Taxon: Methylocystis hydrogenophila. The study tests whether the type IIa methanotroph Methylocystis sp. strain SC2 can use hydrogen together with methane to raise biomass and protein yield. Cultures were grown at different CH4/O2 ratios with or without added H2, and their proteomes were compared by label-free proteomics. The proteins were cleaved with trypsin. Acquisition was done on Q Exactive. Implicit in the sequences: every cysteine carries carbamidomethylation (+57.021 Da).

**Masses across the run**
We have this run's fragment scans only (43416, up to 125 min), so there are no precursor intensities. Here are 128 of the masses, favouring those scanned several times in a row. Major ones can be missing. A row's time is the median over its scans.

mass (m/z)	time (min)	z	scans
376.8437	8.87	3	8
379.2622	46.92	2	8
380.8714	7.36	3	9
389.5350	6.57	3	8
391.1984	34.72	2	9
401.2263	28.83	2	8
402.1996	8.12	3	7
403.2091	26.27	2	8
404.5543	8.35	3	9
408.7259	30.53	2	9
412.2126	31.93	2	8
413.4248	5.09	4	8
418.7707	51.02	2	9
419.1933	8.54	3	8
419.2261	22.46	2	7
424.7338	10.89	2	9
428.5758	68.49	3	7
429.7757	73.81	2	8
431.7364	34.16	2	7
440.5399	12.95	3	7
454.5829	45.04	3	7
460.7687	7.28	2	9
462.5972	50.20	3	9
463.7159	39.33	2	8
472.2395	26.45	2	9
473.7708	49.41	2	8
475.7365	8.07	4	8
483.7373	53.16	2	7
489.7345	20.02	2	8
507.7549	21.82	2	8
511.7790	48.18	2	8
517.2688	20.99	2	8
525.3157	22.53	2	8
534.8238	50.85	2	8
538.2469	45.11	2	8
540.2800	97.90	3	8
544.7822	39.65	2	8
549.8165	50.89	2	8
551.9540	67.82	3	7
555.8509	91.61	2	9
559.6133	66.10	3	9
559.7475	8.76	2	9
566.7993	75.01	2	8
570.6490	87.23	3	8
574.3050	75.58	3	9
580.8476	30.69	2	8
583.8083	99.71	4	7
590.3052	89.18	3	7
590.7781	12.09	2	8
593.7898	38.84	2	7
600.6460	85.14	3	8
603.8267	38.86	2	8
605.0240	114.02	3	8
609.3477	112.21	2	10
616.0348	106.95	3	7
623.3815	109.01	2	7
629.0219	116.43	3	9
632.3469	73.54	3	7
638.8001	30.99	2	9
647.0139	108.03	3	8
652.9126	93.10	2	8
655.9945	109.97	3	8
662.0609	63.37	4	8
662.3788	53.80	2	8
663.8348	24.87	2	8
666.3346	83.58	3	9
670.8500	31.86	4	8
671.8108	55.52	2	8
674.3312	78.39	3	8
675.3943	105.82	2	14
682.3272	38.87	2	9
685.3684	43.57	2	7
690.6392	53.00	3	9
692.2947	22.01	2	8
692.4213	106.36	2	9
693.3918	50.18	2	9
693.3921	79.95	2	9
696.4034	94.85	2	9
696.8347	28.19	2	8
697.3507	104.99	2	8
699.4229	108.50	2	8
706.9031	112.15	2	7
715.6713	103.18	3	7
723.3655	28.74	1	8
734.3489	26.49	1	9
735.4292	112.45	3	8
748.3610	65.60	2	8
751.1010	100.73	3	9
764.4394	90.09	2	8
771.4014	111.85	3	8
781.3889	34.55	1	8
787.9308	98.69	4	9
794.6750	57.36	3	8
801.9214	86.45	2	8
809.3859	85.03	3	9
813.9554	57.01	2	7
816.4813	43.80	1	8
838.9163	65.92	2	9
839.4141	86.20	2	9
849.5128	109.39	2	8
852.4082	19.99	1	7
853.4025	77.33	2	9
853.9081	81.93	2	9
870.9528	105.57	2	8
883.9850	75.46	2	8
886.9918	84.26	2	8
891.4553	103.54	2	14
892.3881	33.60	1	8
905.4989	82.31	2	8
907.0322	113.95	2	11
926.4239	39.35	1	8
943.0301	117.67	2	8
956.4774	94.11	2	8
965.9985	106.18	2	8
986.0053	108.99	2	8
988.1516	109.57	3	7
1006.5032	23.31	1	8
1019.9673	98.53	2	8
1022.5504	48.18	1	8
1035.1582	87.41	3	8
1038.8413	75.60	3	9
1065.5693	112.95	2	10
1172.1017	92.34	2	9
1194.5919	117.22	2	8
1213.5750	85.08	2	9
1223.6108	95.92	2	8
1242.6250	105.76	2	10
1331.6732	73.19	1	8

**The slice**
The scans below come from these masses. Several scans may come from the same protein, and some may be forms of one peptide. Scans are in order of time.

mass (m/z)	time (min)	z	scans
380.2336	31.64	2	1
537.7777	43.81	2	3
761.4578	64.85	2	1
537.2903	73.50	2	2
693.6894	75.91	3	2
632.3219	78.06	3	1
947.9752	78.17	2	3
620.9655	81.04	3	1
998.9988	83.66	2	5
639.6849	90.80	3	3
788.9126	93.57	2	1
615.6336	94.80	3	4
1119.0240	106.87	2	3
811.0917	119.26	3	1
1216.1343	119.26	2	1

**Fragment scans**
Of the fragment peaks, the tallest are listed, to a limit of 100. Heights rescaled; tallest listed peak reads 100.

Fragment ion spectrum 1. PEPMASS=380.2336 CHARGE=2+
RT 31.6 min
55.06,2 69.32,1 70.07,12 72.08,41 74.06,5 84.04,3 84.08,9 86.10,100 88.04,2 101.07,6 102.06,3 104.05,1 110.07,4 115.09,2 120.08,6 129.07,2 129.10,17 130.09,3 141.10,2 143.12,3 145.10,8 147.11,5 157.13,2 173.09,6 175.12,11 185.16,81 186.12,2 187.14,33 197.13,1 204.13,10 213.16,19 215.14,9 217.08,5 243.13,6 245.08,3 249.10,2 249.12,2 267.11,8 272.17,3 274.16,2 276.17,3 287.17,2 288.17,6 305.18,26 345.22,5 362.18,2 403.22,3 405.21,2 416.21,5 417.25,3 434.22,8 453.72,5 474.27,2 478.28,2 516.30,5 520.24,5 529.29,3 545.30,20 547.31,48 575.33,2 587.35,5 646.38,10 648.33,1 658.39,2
Candidate: LVLETGK
Est. probability: 0.99
Lower-ranked matches: n/a
From: Polyribonucleotide nucleotidyltransferase (pnp, A0ABX6EIL4, Methylocystis rosea)
Labelled peaks: 86.10 = imm L/I | 185.16 = a2 | 547.31 = y5 | 72.08 = imm V | 305.18 = y3 | 213.16 = b2 | 129.10 = y1-H2O | 646.38 = y6 | 204.13 = y2 | 84.08 = imm K-NH3 | 434.22 = y4 | 243.13 = int. LE | 147.11 = y1 | 74.06 = imm T | 416.21 = y4-H2O | 130.09 = y1-NH3 | 84.04 = imm E-H2O | 102.06 = imm E | 529.29 = y5-H2O | 287.17 = y3-H2O | 274.16 = y5++ | 186.12 = y2-H2O
Another precursor seems to contribute: TIAELGR, charge 2, m/z 380.22; its peaks: 175.12 = y1 | 215.14 = b2 | 345.22 = y3 | 474.27 = y4 | 545.30 = y5 | 658.39 = y6

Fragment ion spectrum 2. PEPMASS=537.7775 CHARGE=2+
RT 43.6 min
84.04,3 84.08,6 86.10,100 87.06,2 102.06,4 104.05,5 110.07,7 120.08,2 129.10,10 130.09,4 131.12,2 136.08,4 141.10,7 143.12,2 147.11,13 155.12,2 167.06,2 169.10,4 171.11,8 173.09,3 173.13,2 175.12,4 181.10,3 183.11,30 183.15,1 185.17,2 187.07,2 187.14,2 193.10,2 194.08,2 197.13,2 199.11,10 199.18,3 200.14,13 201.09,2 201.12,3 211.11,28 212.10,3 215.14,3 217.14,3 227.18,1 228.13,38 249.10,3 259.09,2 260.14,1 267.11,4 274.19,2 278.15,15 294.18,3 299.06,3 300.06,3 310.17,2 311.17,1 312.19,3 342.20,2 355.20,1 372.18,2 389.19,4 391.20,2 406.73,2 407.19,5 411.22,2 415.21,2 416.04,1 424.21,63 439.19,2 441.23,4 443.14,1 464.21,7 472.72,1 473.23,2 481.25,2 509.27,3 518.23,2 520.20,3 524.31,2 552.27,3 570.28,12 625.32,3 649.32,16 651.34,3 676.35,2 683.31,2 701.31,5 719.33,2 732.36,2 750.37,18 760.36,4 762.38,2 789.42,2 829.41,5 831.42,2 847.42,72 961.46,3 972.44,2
Candidate: LNPTIEEMK
Est. probability: 0.99
Lower-ranked matches: n/a
From: Polyribonucleotide nucleotidyltransferase (pnp, A0ABX6EIL4, Methylocystis rosea)
Labelled peaks: 86.10 = imm L/I | 847.42 = y7 | 424.21 = y7++ | 228.13 = b2 | 211.11 = b2-NH3 | 750.37 = y6 | 649.32 = y5 | 278.15 = y2 | 200.14 = a2 | 147.11 = y1 | 570.28 = int. PTIEE | 129.10 = y1-H2O | 199.11 = int. PT | 171.11 = int. PT-CO | 84.08 = imm K-NH3 | 829.41 = y7-H2O | 104.05 = imm M | 701.31 = int. PTIEEM | 407.19 = y3 | 130.09 = y1-NH3 | 441.23 = int. PTIE | 389.19 = y3-H2O | 102.06 = imm E | 181.10 = int. PT-H2O | 961.46 = y8 | 294.18 = int. PTI-H2O | 212.10 = int. NP | 84.04 = imm E-H2O | 215.14 = int. TI | 312.19 = int. PTI | 372.18 = int. IEE | 473.23 = int. TIEE | 187.14 = int. TI-CO | 197.13 = int. TI-H2O | 518.23 = y4-H2O | 87.06 = imm N | 415.21 = y7-H2O++ | 732.36 = y6-H2O | 259.09 = int. EE | 472.72 = y8-NH3++ | 260.14 = y2-H2O

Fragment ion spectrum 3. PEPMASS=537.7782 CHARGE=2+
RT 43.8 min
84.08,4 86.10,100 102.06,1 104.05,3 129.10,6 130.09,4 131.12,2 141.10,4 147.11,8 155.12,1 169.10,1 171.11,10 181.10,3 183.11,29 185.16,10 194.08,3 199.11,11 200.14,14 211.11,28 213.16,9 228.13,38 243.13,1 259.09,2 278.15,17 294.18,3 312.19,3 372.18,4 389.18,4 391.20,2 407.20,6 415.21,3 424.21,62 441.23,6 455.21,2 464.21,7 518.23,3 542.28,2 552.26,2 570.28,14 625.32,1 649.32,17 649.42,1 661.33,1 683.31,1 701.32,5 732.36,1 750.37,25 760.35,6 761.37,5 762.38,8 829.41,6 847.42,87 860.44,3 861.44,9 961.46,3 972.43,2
Same precursor as scan 2 and at about the same time. Shared peaks include scan 2's y1, y2, y3, y5, y6, y7, y7++ and y8.
Candidate: LNPTIEEMK
Est. probability: 0.99
Lower-ranked matches: n/a
From: Polyribonucleotide nucleotidyltransferase (pnp, A0ABX6EIL4, Methylocystis rosea)
Labelled peaks: 86.10 = imm L/I | 847.42 = y7 | 424.21 = y7++ | 228.13 = b2 | 211.11 = b2-NH3 | 750.37 = y6 | 649.32 = y5 | 278.15 = y2 | 570.28 = int. PTIEE | 200.14 = a2 | 199.11 = int. PT | 171.11 = int. PT-CO | 147.11 = y1 | 829.41 = y7-H2O | 441.23 = int. PTIE | 407.20 = y3 | 129.10 = y1-H2O | 701.32 = int. PTIEEM | 372.18 = int. IEE | 84.08 = imm K-NH3 | 130.09 = y1-NH3 | 389.18 = y3-H2O | 181.10 = int. PT-H2O | 961.46 = y8 | 294.18 = int. PTI-H2O | 415.21 = y7-H2O++ | 104.05 = imm M | 518.23 = y4-H2O | 312.19 = int. PTI | 259.09 = int. EE | 732.36 = y6-H2O | 102.06 = imm E | 243.13 = int. IE

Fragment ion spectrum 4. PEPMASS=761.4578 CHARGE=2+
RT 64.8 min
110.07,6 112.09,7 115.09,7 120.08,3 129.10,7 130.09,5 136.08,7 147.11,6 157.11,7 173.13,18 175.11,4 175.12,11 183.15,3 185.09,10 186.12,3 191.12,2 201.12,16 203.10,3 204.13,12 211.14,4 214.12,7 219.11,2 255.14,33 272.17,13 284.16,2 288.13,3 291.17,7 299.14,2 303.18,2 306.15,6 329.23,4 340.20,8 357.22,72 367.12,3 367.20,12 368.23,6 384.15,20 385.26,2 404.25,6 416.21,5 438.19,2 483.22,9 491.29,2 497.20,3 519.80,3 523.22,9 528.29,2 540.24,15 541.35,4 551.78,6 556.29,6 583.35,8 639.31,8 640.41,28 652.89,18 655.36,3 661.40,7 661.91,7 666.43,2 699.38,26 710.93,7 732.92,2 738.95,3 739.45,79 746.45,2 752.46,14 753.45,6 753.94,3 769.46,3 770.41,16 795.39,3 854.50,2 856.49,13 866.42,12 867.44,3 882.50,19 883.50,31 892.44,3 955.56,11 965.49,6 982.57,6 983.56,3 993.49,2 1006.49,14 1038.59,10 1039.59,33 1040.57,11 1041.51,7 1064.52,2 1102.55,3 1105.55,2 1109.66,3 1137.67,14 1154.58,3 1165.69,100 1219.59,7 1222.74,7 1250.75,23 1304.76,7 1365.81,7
Candidate: TVRPIVSEVGVLPR
Est. probability: 0.99
Lower-ranked matches: n/a
From: a variant or close relative of Polyribonucleotide nucleotidyltransferase (pnp, A0ABX6EIL4, Methylocystis rosea)
Labelled peaks: 1165.69 = y11 | 357.22 = b3 | 255.14 = y2-NH3 | 640.41 = y6 | 1250.75 = b12 | 882.50 = b8 | 173.13 = a2 | 652.89 = y12-NH3++ | 201.12 = b2 | 752.46 = p-H2O++ | 1137.67 = b11 | 856.49 = y8 | 272.17 = y2 | 955.56 = y9 | 175.12 = y1 | 1038.59 = b10 | 340.20 = b3-NH3 | 583.35 = y11++ | 157.11 = y1-H2O | 112.09 = imm R-NH3 | 710.93 = y13++ | 661.91 = y12++ isotope | 661.40 = y12++ | 1304.76 = y12-NH3 | 368.23 = y3-NH3 | 211.14 = int. PI | 329.23 = a3 | 541.35 = y5 | 519.80 = b10++ | 183.15 = int. PI-CO | 769.46 = y7 | 1109.66 = a11 | 385.26 = y3 | 666.43 = b6 | 491.29 = b9++
Another precursor seems to contribute: AFSIHVAGEEIYGK, charge 2, m/z 760.89; its peaks: 147.11 = y1 | 204.13 = y2 | 219.11 = b2 | 306.15 = b3 | 367.20 = y3 | 556.29 = b5 | 655.36 = b6 | 795.39 = y7 | 965.49 = y9 | 1041.51 = b10 | 1102.55 = y10 | 1154.58 = b11

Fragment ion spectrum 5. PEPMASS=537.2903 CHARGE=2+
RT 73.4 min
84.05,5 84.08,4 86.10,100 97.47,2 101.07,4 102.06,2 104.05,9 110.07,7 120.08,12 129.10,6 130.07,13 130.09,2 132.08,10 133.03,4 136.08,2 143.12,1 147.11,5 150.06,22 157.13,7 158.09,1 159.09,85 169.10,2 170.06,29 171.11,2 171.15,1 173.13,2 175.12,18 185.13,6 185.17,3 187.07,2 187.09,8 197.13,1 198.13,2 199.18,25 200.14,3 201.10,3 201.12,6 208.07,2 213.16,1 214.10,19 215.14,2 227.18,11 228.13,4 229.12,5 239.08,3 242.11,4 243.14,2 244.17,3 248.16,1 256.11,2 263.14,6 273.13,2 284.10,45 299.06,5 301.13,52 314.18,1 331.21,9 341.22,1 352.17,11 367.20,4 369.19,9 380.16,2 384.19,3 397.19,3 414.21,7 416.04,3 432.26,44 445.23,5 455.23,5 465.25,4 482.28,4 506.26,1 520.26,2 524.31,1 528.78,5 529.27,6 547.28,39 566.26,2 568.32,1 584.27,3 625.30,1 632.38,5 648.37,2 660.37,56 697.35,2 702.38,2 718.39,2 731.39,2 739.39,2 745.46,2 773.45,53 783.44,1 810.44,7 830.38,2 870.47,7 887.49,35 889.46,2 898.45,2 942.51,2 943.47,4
Candidate: WNILDTGVR
Est. probability: 0.99
Lower-ranked matches: n/a
From: a variant or close relative of Polyribonucleotide nucleotidyltransferase (pnp, A0ABX6EIL4, Methylocystis rosea)
Labelled peaks: 86.10 = imm L/I | 159.09 = imm W | 660.37 = y6 | 773.45 = y7 | 301.13 = b2 | 284.10 = b2-NH3 | 432.26 = y4 | 547.28 = y5 | 887.49 = y8 | 199.18 = int. IL-CO | 175.12 = y1 | 227.18 = int. IL | 331.21 = y3 | 870.47 = y8-NH3 | 414.21 = b3 | 201.12 = int. LD-CO | 529.27 = y5-H2O | 528.78 = p-NH3++ | 229.12 = int. LD | 228.13 = int. NI | 397.19 = b3-NH3 | 200.14 = int. NI-CO | 273.13 = a2 | 625.30 = b5-NH3 | 341.22 = int. NIL | 158.09 = y1-NH3 | 314.18 = y3-NH3

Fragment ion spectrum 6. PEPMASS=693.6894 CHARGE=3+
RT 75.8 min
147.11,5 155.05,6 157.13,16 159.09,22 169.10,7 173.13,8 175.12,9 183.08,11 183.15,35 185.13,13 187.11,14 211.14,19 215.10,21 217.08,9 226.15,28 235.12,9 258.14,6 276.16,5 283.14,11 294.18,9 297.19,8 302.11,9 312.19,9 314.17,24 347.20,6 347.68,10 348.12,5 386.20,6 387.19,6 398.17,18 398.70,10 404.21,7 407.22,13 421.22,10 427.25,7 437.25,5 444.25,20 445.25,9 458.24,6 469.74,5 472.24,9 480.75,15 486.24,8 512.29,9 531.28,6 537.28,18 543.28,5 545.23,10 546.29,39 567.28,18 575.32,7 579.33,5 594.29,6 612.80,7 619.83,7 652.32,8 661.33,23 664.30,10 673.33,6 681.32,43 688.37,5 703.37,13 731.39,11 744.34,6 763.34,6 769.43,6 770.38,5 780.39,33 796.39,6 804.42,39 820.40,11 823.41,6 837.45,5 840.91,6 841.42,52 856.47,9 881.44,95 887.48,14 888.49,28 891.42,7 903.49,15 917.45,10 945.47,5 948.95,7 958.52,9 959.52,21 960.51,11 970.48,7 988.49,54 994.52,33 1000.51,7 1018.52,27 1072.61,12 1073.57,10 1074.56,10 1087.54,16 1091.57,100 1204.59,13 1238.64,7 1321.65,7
Candidate: APKPGQDFFPLTVNYQEK
Est. probability: 0.99
Lower-ranked matches: n/a
From: a variant or close relative of Polyribonucleotide nucleotidyltransferase (pnp, A0ABX6EIL4, Methylocystis rosea)
Labelled peaks: 1091.57 = y9 | 881.44 = y7 | 988.49 = b9 | 841.42 = b8 | 681.32 = y5 | 546.29 = y9++ | 183.15 = int. PL-CO | 994.52 = y8 | 780.39 = y6 | 226.15 = int. PK | 211.14 = int. PL | 537.28 = y9-H2O++ | 398.17 = int. PGQD | 567.28 = y4 | 283.14 = int. PGQ | 1073.57 = y9-H2O | 421.22 = b8++ | 545.23 = int. PGQDF | 347.68 = b7++ | 312.19 = int. PLT | 294.18 = int. PLT-H2O | 486.24 = b9-NH3++ | 297.19 = b3 | 970.48 = b9-H2O | 404.21 = y3 | 169.10 = b2 | 619.83 = y10++ | 1238.64 = y10 | 258.14 = y2-H2O | 386.20 = y3-H2O | 823.41 = b8-H2O | 387.19 = y3-NH3 | 276.16 = y2 | 688.37 = int. PLTVNY | 147.11 = y1 | 543.28 = b10++ | 579.33 = b6

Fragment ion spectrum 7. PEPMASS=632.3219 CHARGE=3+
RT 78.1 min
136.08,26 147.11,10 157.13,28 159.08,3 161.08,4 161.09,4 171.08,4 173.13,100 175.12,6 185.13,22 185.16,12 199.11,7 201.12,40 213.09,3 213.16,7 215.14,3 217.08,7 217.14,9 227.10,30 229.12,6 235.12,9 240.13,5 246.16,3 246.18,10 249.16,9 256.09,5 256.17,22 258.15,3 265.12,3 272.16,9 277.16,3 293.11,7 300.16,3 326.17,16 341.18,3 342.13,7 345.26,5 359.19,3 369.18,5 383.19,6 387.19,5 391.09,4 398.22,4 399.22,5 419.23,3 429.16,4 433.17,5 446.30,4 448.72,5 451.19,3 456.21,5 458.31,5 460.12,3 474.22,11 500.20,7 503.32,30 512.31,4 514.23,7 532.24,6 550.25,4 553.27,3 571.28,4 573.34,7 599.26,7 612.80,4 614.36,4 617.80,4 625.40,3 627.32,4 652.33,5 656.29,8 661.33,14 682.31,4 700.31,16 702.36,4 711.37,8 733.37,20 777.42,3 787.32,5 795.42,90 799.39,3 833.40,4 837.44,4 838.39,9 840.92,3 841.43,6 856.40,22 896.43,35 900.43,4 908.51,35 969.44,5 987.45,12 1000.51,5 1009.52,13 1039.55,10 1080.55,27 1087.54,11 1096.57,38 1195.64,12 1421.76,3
Candidate: SIASDPEVGMIYEGTVVK
Est. probability: 0.99
Lower-ranked matches: n/a
From: a variant or close relative of Polyribonucleotide nucleotidyltransferase (pnp, A0ABX6EIL4, Methylocystis rosea)
Labelled peaks: 173.13 = y3++ | 795.42 = y7 | 201.12 = b2 | 1096.57 = y10 | 908.51 = y8 | 503.32 = y5 | 227.10 = int. PE | 136.08 = imm Y | 856.40 = b9 | 700.31 = b7 | 326.17 = int. PEV | 1195.64 = y11 | 987.45 = b10 | 474.22 = b5 | 1039.55 = y9 | 147.11 = y1 | 246.18 = y2 | 838.39 = b9-H2O | 272.16 = b3 | 249.16 = int. IY-CO | 711.37 = y13++ | 199.11 = int. PE-CO | 342.13 = int. DPE | 514.23 = int. PEVGM | 293.11 = int. YE | 383.19 = int. PEVG | 229.12 = int. EV | 969.44 = b10-H2O | 456.21 = b5-H2O | 387.19 = int. IASD | 240.13 = int. GTV-H2O | 398.22 = y7++ | 429.16 = int. SDPE | 446.30 = y4 | 702.36 = y13-H2O++ | 571.28 = b6 | 799.39 = b8 | 359.19 = b4 | 258.15 = int. GTV | 159.08 = int. AS | 213.09 = int. DP | 451.19 = int. YEGT | 277.16 = int. IY | 265.12 = int. YE-CO | 341.18 = b4-H2O | 553.27 = b6-H2O | 215.14 = y4-NH3++
Another precursor seems to contribute: AIALYCDLVAR, charge 2, m/z 632.84; its peaks: 175.12 = y1 | 185.13 = b2 | 246.16 = y2 | 256.17 = b3 | 458.31 = y4 | 733.37 = y6 | 896.43 = y7 | 1009.52 = y8 | 1080.55 = y9

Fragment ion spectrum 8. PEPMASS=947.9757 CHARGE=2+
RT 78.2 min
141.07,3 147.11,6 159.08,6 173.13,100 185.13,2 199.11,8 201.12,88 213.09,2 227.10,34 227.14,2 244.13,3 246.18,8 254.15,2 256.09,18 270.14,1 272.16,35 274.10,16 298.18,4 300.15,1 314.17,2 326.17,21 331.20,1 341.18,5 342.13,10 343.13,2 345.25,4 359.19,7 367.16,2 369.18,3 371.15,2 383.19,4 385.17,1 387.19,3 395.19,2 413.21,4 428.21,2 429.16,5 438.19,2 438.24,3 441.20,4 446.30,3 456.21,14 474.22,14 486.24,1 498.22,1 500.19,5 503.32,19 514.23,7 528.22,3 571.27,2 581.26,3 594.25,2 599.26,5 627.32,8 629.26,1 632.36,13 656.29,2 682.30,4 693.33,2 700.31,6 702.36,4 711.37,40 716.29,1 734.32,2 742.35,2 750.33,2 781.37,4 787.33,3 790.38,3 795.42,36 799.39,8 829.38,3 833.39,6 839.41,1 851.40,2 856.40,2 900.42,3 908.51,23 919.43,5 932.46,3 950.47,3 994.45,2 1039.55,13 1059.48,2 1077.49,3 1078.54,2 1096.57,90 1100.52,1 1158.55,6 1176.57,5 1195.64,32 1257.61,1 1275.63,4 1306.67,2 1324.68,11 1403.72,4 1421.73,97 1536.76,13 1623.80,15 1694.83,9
The same neutral mass as scan 7, at another charge and at about the same time. Recurring here: scan 7's y4, y5, y7, y8, y9, y10, y11 and y13++.
Candidate: SIASDPEVGMIYEGTVVK
Est. probability: 0.99
Lower-ranked matches: n/a
From: a variant or close relative of Polyribonucleotide nucleotidyltransferase (pnp, A0ABX6EIL4, Methylocystis rosea)
Labelled peaks: 173.13 = a2 | 1421.73 = y13 | 1096.57 = y10 | 201.12 = b2 | 711.37 = y13++ | 795.42 = y7 | 272.16 = b3 | 227.10 = int. PE | 1195.64 = y11 | 908.51 = y8 | 326.17 = int. PEV | 503.32 = y5 | 256.09 = int. ASD-H2O | 274.10 = int. ASD | 1623.80 = y15 | 456.21 = b5-H2O | 474.22 = b5 | 632.36 = y6 | 1039.55 = y9 | 1536.76 = y14 | 1324.68 = y12 | 342.13 = int. DPE | 1694.83 = y16 | 627.32 = int. PEVGMI | 199.11 = int. PE-CO | 246.18 = y2 | 799.39 = b8 | 514.23 = int. PEVGM | 359.19 = b4 | 700.31 = b7 | 147.11 = y1 | 159.08 = int. AS | 341.18 = b4-H2O | 429.16 = int. SDPE | 702.36 = y13-H2O++ | 345.25 = y3 | 383.19 = int. PEVG | 781.37 = b8-H2O | 682.30 = b7-H2O | 1403.72 = y13-H2O | 441.20 = int. DPEV | 446.30 = y4 | 387.19 = int. IASD | 141.07 = int. AS-H2O | 571.27 = b6 | 254.15 = b3-H2O | 213.09 = int. DP | 856.40 = b9 | 1306.67 = y12-H2O | 185.13 = int. IA | 371.15 = int. ASDP | 331.20 = a4 | 1100.52 = b11 | 839.41 = y16-NH3++

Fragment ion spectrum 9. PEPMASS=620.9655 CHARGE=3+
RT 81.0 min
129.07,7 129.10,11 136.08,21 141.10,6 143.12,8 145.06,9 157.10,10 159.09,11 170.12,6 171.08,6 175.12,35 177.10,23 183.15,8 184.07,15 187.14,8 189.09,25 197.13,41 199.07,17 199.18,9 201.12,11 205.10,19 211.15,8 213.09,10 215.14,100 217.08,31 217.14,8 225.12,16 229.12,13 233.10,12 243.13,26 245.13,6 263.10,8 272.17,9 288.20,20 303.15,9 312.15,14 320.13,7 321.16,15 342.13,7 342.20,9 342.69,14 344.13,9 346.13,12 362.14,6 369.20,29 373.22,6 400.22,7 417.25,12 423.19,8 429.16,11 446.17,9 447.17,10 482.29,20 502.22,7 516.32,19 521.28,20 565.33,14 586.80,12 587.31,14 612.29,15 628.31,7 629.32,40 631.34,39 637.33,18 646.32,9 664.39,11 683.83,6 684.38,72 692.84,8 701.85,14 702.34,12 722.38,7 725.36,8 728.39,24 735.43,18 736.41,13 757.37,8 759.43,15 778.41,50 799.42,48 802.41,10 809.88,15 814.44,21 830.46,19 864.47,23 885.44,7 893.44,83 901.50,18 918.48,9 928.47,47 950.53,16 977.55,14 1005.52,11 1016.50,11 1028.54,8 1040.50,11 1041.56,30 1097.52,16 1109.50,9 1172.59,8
Candidate: ELSEETMLEAVM[+15.9949]LGHR
Est. probability: 0.99
Lower-ranked matches: n/a
From: Polyribonucleotide nucleotidyltransferase (pnp, A0ABX6EIL4, Methylocystis rosea)
Labelled peaks: 215.14 = a2 | 799.42 = y7 | 928.47 = y8 | 629.32 = y5 | 175.12 = y1 | 1041.56 = y9 | 369.20 = y3 | 243.13 = b2 | 728.39 = y6 | 864.47 = y8-CH4SO | 482.29 = y4 | 521.28 = y9++ | 637.33 = y11++ | 735.43 = y7-CH4SO | 225.12 = b2-H2O | 809.88 = y14++ | 612.29 = y5-NH3 | 701.85 = y12++ | 977.55 = y9-CH4SO | 565.33 = y5-CH4SO | 586.80 = y10++ | 346.13 = int. SEE | 664.39 = y6-CH4SO | 447.17 = int. SEET | 344.13 = int. ETM-H2O | 757.37 = y13-H2O++ | 692.84 = y12-H2O++ | 1172.59 = y10 | 400.22 = y7++ | 628.31 = y11-H2O++ | 362.14 = int. ETM
Another precursor seems to contribute: GSGFDFDVELR, charge 2, m/z 621.29; its peaks: 145.06 = b2 | 288.20 = y2 | 417.25 = y3 | 516.32 = y4 | 631.34 = y5 | 778.41 = y6 | 893.44 = y7 | 1097.52 = y9

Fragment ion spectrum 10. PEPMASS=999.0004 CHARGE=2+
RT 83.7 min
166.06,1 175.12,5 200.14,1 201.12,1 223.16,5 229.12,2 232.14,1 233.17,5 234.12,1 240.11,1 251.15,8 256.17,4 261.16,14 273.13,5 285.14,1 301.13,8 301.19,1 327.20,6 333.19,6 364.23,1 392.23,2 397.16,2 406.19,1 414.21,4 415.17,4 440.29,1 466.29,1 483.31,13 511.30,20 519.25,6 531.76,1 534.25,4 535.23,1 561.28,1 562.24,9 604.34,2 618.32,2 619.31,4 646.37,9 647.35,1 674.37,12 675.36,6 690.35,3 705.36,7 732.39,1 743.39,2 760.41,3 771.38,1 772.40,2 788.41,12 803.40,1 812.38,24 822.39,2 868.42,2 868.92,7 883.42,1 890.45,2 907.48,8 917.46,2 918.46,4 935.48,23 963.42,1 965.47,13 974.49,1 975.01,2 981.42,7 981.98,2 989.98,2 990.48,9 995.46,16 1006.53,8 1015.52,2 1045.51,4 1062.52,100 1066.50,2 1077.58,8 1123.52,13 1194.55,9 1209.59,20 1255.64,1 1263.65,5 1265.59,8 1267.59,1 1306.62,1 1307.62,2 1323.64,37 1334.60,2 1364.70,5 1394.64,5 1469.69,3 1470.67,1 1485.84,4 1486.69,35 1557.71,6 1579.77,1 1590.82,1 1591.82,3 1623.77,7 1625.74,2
Candidate: FLLHYNFPPYSVGETGR
Est. probability: 0.99
Lower-ranked matches: n/a
From: Polyribonucleotide nucleotidyltransferase (pnp, A0ABX6EIL4, Methylocystis rosea)
Labelled peaks: 1062.52 = y10 | 1323.64 = y12 | 1486.69 = y13 | 812.38 = y14++ | 935.48 = b7 | 1209.59 = y11 | 511.30 = b4 | 261.16 = b2 | 483.31 = a4 | 965.47 = y9 | 788.41 = b6 | 674.37 = b5 | 646.37 = a5 | 562.24 = int. HYNF | 990.48 = p-NH3++ | 301.13 = int. HY | 251.15 = int. LH | 907.48 = a7 | 1623.77 = y14 | 868.92 = y15++ | 519.25 = y5 | 333.19 = y3 | 273.13 = int. HY-CO | 175.12 = y1 | 223.16 = int. LH-CO | 233.17 = a2 | 918.46 = b7-NH3 | 415.17 = int. HYN | 414.21 = int. LHY | 690.35 = b11++ | 868.42 = y8 | 618.32 = y6 | 1307.62 = y12-NH3 isotope | 917.46 = b7-H2O | 1306.62 = y12-NH3 | 771.38 = b6-NH3 | 531.76 = y10++ | 364.23 = int. LLH | 232.14 = y2 | 883.42 = b15++

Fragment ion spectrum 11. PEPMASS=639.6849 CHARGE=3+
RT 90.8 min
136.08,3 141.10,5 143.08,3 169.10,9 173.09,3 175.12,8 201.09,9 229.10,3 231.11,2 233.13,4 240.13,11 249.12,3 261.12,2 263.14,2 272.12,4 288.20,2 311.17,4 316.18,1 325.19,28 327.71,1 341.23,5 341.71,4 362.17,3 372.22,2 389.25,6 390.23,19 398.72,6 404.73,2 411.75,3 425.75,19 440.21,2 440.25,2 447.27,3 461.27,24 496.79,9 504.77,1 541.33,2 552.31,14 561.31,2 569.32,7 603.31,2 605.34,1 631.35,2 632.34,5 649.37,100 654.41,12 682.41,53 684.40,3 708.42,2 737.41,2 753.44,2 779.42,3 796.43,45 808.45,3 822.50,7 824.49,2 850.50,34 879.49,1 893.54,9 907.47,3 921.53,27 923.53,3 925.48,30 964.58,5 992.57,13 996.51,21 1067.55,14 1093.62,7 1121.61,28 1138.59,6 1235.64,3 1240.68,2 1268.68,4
Candidate: AIRPMLPAAAEFPYTLR
Est. probability: 0.99
Lower-ranked matches: n/a
From: Polyribonucleotide nucleotidyltransferase (pnp, A0ABX6EIL4, Methylocystis rosea)
Labelled peaks: 649.37 = y5 | 682.41 = b6 | 796.43 = y6 | 850.50 = b8 | 925.48 = y7 | 1121.61 = b11 | 325.19 = y5++ | 921.53 = b9 | 461.27 = b9++ | 996.51 = y8 | 390.23 = b7++ | 425.75 = b8++ | 1067.55 = y9 | 552.31 = y4 | 992.57 = b10 | 654.41 = a6 | 240.13 = int. PAA | 169.10 = int. PA | 496.79 = b10++ | 201.09 = int. AE | 893.54 = a9 | 175.12 = y1 | 569.32 = b5 | 1093.62 = a11 | 822.50 = a8 | 398.72 = y6++ | 389.25 = y3 | 1138.59 = y10 | 964.58 = a10 | 141.10 = int. PA-CO | 632.34 = y5-NH3 | 341.23 = b3 | 233.13 = int. PY-CO | 1268.68 = b12 | 341.71 = b6++ | 272.12 = int. AAE | 311.17 = int. PAAA | 143.08 = int. AA | 229.10 = int. PM | 907.47 = y7-H2O | 1235.64 = y11 | 362.17 = int. PYT | 136.08 = imm Y | 173.09 = int. AE-CO | 779.42 = y6-NH3 | 288.20 = y2 | 1240.68 = a12 | 440.21 = int. PAAAE | 541.33 = a5 | 372.22 = y3-NH3 | 561.31 = b11++ | 261.12 = int. PY | 631.35 = y5-H2O | 316.18 = y5-H2O++

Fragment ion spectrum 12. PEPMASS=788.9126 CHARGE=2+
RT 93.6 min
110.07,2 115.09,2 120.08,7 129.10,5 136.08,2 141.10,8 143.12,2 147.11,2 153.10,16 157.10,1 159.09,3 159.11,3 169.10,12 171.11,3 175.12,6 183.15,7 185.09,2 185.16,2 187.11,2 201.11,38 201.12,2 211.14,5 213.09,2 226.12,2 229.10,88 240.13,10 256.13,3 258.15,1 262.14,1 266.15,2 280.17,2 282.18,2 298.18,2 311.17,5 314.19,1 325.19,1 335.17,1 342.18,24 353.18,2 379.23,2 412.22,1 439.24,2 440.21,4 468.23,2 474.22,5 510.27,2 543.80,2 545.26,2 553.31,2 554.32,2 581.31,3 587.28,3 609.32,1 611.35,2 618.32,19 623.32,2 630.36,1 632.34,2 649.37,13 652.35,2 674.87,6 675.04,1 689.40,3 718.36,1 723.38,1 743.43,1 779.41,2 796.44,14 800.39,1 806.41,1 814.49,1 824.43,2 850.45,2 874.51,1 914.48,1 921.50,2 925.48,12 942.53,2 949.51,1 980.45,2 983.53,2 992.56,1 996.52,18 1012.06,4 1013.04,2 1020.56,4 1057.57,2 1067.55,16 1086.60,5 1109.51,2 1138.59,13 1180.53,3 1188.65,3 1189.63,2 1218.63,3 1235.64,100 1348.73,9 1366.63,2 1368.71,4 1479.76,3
Against scan 11, the neutral mass is about 340.22 Da lighter. Shared peaks include scan 11's y1, y5, y6, y7, y8, y9, y10 and y11. Moved by the same mass: scan 11's b5 to 229.10 (b2 here), b6 to 342.18 (b3 here), b8 to 510.27 (b5 here), b9 to 581.31 (b6 here), b10 to 652.35 (b7 here).
Candidate: PMLPAAAEFPYTLR
Est. probability: 0.99
Lower-ranked matches: n/a
From: Polyribonucleotide nucleotidyltransferase (pnp, A0ABX6EIL4, Methylocystis rosea)
Labelled peaks: 1235.64 = y11 | 229.10 = b2 | 201.11 = a2 | 342.18 = b3 | 618.32 = y11++ | 996.52 = y8 | 1067.55 = y9 | 796.44 = y6 | 649.37 = y5 | 1138.59 = y10 | 169.10 = int. PA | 925.48 = y7 | 240.13 = int. PAA | 1348.73 = y12 | 141.10 = int. PA-CO | 183.15 = int. LP-CO | 120.08 = imm F | 674.87 = y12++ | 175.12 = y1 | 211.14 = int. LP | 311.17 = int. PAAA | 440.21 = int. PAAAE | 587.28 = int. PAAAEF | 1479.76 = y13 | 581.31 = b6 | 136.08 = imm Y | 439.24 = b4 | 632.34 = y5-NH3 | 282.18 = int. LPA | 779.41 = y6-NH3 | 652.35 = b7 | 510.27 = b5 | 314.19 = a3 | 609.32 = y11-H2O++

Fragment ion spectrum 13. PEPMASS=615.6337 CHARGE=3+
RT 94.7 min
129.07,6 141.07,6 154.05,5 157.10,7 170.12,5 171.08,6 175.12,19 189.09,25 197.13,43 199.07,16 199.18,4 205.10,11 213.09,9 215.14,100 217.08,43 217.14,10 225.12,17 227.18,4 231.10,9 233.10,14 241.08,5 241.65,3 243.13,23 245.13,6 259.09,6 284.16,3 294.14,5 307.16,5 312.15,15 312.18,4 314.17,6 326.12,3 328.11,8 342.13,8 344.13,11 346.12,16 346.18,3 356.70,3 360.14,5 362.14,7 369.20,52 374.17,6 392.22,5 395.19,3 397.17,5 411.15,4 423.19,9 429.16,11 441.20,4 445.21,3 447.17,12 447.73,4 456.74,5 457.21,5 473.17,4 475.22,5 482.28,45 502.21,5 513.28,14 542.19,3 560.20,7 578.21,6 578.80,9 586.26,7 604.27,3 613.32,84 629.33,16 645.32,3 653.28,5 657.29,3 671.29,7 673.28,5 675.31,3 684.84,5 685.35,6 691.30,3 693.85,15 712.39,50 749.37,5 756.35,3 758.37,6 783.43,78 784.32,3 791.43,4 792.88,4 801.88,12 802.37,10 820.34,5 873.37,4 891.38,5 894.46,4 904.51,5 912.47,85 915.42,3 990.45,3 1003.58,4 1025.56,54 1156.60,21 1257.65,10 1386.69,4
Compared with scan 9, this peptide measures about 16.00 Da lighter. Recurring here: scan 9's b2, y1, y3 and y4. Shifted by that mass, divided by the ion's charge: scan 9's y5 to 613.32, y6 to 712.39, y7 to 783.43, y7++ to 392.22, y8 to 912.47.
Candidate: ELSEETMLEAVMLGHR
Est. probability: 0.99
Lower-ranked matches: n/a
From: Polyribonucleotide nucleotidyltransferase (pnp, A0ABX6EIL4, Methylocystis rosea)
Labelled peaks: 215.14 = a2 | 912.47 = y8 | 613.32 = y5 | 783.43 = y7 | 1025.56 = y9 | 369.20 = y3 | 712.39 = y6 | 482.28 = y4 | 217.08 = int. SE | 189.09 = int. SE-CO | 243.13 = b2 | 1156.60 = y10 | 175.12 = y1 | 225.12 = b2-H2O | 199.07 = int. SE-H2O | 629.33 = y11++ | 346.12 = int. SEE | 693.85 = y12++ | 513.28 = y9++ | 233.10 = int. TM | 801.88 = y14++ | 447.17 = int. SEET | 344.13 = int. ETM-H2O | 205.10 = int. TM-CO | 217.14 = int. ML-CO | 1257.65 = y11 | 213.09 = int. ET-H2O | 578.80 = y10++ | 231.10 = int. ET | 342.13 = int. EET-H2O | 328.11 = int. SEE-H2O | 671.29 = b6-H2O | 362.14 = int. ETM | 259.09 = int. EE | 374.17 = int. MLE | 758.37 = y13++ | 685.35 = y12-H2O++ isotope | 245.13 = int. ML | 314.17 = int. LEA | 684.84 = y12-H2O++ | 360.14 = int. EET | 749.37 = y13-H2O++ | 820.34 = b7 | 392.22 = y7++ | 456.74 = y8++ | 475.22 = int. ETML | 307.16 = y5++ | 241.08 = int. EE-H2O | 447.73 = y8-H2O++ | 894.46 = y8-H2O | 1386.69 = y12 | 792.88 = y14-H2O++ | 441.20 = b4-H2O | 445.21 = int. MLEA | 346.18 = int. TML | 241.65 = y4++ | 356.70 = y6++

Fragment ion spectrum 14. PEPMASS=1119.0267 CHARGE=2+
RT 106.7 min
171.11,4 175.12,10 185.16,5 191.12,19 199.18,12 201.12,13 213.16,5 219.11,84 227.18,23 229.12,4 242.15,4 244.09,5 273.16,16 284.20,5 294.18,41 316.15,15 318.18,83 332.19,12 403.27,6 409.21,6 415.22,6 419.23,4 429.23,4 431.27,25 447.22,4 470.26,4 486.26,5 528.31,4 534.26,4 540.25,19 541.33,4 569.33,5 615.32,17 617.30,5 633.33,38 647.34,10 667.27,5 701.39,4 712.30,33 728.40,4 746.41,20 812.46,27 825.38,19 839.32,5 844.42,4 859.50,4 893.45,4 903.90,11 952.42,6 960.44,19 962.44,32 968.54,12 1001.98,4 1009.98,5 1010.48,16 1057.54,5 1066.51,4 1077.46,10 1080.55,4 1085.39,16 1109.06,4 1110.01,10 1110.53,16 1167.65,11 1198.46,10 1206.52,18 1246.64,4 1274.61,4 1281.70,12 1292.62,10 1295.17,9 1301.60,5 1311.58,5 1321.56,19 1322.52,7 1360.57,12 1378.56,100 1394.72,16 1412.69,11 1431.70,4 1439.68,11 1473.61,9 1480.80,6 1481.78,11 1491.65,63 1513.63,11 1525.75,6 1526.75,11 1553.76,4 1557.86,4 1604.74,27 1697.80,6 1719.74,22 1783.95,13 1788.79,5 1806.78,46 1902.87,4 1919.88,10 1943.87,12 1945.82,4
Candidate: FAVLSDILGDEDHLGDMDFK
Est. probability: 0.99
Lower-ranked matches: n/a
From: Polyribonucleotide nucleotidyltransferase (pnp, A0ABX6EIL4, Methylocystis rosea)
Labelled peaks: 1378.56 = y12 | 219.11 = b2 | 318.18 = b3 | 1491.65 = y13 | 1806.78 = y16 | 294.18 = y2 | 633.33 = b6 | 712.30 = y6 | 962.44 = y8 | 1604.74 = y14 | 431.27 = b4 | 227.18 = int. IL | 1719.74 = y15 | 746.41 = b7 | 191.12 = a2 | 1321.56 = y11 | 960.44 = y17++ | 540.25 = y4 | 825.38 = y7 | 1206.52 = y10 | 615.32 = b6-H2O | 1110.53 = p-NH3++ | 316.15 = int. LSD | 201.12 = int. LS | 1943.87 = b18 | 1360.57 = y12-H2O | 199.18 = int. IL-CO | 1412.69 = b13 | 903.90 = y16++ | 1919.88 = y17 | 1110.01 = p-H2O++ | 1077.46 = y9 | 415.22 = int. VLSD | 409.21 = y3 | 403.27 = a4 | 1697.80 = b16 | 1525.75 = b14 | 1009.98 = y18++ | 1788.79 = y16-H2O | 284.20 = int. AVL | 185.16 = int. VL-CO | 213.16 = int. VL | 728.40 = b7-H2O | 1902.87 = y17-NH3 | 229.12 = int. DI | 171.11 = int. AV | 429.23 = int. LSDI | 859.50 = b8

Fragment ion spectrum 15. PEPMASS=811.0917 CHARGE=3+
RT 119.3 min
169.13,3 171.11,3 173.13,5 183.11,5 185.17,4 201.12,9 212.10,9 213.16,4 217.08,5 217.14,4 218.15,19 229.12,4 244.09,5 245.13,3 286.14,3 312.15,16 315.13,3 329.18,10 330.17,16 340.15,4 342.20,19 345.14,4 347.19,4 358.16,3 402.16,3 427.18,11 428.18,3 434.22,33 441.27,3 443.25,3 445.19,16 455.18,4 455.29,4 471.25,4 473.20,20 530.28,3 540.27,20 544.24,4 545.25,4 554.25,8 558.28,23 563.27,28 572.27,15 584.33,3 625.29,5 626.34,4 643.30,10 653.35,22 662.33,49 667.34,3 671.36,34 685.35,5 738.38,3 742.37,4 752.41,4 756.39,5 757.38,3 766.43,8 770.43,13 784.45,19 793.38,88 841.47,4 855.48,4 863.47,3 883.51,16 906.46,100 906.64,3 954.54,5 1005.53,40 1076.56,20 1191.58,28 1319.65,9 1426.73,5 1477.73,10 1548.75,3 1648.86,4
Candidate: LSELDLIVAGTQDAVLMVESEAK
Est. probability: 0.99
Lower-ranked matches: n/a
From: Polyribonucleotide nucleotidyltransferase (pnp, A0ABX6EIL4, Methylocystis rosea)
Labelled peaks: 906.46 = y8 | 793.38 = y7 | 662.33 = y6 | 1005.53 = y9 | 671.36 = b6 | 434.22 = y4 | 563.27 = y5 | 1191.58 = y11 | 558.28 = b5 | 653.35 = b6-H2O | 540.27 = b5-H2O | 1076.56 = y10 | 342.20 = int. LDL | 218.15 = y2 | 784.45 = b7 | 445.19 = int. SELD | 312.15 = b3-H2O | 330.17 = b3 | 883.51 = b8 | 329.18 = y3-H2O | 1477.73 = y14 | 201.12 = b2 | 1319.65 = y12 | 766.43 = b7-H2O | 954.54 = b9 | 217.08 = int. SE | 173.13 = a2 | 244.09 = int. QD | 183.11 = b2-H2O | 1426.73 = b14 | 213.16 = int. IV | 545.25 = y5-H2O | 229.12 = int. LD | 345.14 = int. TQD | 347.19 = y3 | 471.25 = int. ELDL | 455.29 = int. LDLI | 217.14 = int. LM-CO | 185.17 = int. IV-CO | 245.13 = int. LM | 402.16 = int. GTQD | 171.11 = int. VA | 441.27 = int. DLIV | 286.14 = int. DAV | 1548.75 = y15 | 443.25 = b4 | 530.28 = y10-NH3++ | 315.13 = int. QDA

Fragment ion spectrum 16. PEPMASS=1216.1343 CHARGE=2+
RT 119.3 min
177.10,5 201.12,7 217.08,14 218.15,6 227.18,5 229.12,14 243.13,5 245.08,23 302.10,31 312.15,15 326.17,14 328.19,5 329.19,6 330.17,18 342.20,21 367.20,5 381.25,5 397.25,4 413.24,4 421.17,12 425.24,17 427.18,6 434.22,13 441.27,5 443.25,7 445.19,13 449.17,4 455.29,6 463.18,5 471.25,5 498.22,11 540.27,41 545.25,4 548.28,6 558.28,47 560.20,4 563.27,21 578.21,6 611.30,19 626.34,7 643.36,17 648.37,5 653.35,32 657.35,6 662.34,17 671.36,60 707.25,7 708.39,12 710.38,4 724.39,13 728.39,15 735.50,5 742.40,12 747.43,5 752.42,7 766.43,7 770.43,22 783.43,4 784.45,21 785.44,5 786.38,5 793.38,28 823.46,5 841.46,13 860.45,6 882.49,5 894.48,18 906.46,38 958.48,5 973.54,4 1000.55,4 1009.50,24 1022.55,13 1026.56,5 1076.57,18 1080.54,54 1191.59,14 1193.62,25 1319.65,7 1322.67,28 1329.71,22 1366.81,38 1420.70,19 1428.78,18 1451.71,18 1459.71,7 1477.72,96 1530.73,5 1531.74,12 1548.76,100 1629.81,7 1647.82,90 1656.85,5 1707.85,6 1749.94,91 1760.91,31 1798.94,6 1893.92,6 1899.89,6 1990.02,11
The same neutral mass as scan 15, at another charge and at about the same time. Shared peaks include that scan's y6, y7, y8, y10, y11, y12, y14 and y15.
Candidate: LSELDLIVAGTQDAVLMVESEAK
Est. probability: 0.99
Lower-ranked matches: n/a
From: Polyribonucleotide nucleotidyltransferase (pnp, A0ABX6EIL4, Methylocystis rosea)
Labelled peaks: 1548.76 = y15 | 1477.72 = y14 | 1647.82 = y16 | 671.36 = b6 | 558.28 = b5 | 540.27 = b5-H2O | 906.46 = y8 | 653.35 = b6-H2O | 1760.91 = y17 | 793.38 = y7 | 784.45 = b7 | 342.20 = int. LDL | 563.27 = y5 | 1420.70 = y13 | 1076.57 = y10 | 330.17 = b3 | 425.24 = b4-H2O | 662.34 = y6 | 643.36 = a6 | 312.15 = b3-H2O | 1191.59 = y11 | 229.12 = int. LD | 217.08 = int. SE | 445.19 = int. SELD | 434.22 = y4 | 1531.74 = y15-NH3 | 1319.65 = y12 | 1629.81 = y16-H2O | 1459.71 = y14-H2O | 201.12 = b2 | 766.43 = b7-H2O | 443.25 = b4 | 218.15 = y2 | 455.29 = int. LDLI | 329.19 = y3-H2O | 243.13 = int. EL | 441.27 = int. DLIV | 471.25 = int. ELDL | 227.18 = int. LI

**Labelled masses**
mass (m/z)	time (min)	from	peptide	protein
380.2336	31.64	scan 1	LVLETGK	pnp
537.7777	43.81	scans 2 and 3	LNPTIEEMK	pnp
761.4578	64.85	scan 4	TVRPIVSEVGVLPR	a variant or close relative of pnp
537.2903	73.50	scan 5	WNILDTGVR	a variant or close relative of pnp
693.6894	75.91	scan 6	APKPGQDFFPLTVNYQEK	a variant or close relative of pnp
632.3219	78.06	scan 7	SIASDPEVGMIYEGTVVK	a variant or close relative of pnp
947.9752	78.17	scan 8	SIASDPEVGMIYEGTVVK	a variant or close relative of pnp
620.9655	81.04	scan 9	ELSEETMLEAVM[+15.9949]LGHR	pnp
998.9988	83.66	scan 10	FLLHYNFPPYSVGETGR	pnp
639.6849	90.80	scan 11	AIRPMLPAAAEFPYTLR	pnp
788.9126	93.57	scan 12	PMLPAAAEFPYTLR	pnp
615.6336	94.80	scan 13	ELSEETMLEAVMLGHR	pnp
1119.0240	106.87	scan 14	FAVLSDILGDEDHLGDMDFK	pnp
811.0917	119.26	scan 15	LSELDLIVAGTQDAVLMVESEAK	pnp
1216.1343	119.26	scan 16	LSELDLIVAGTQDAVLMVESEAK	pnp

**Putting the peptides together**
- Scans 1, 2, 3, 4, 5, 6, 7, 8, 9, 10, 11, 12, 13, 14, 15 and 16: 12 peptides of Polyribonucleotide nucleotidyltransferase (pnp, A0ABX6EIL4, Methylocystis rosea) or of its close relatives.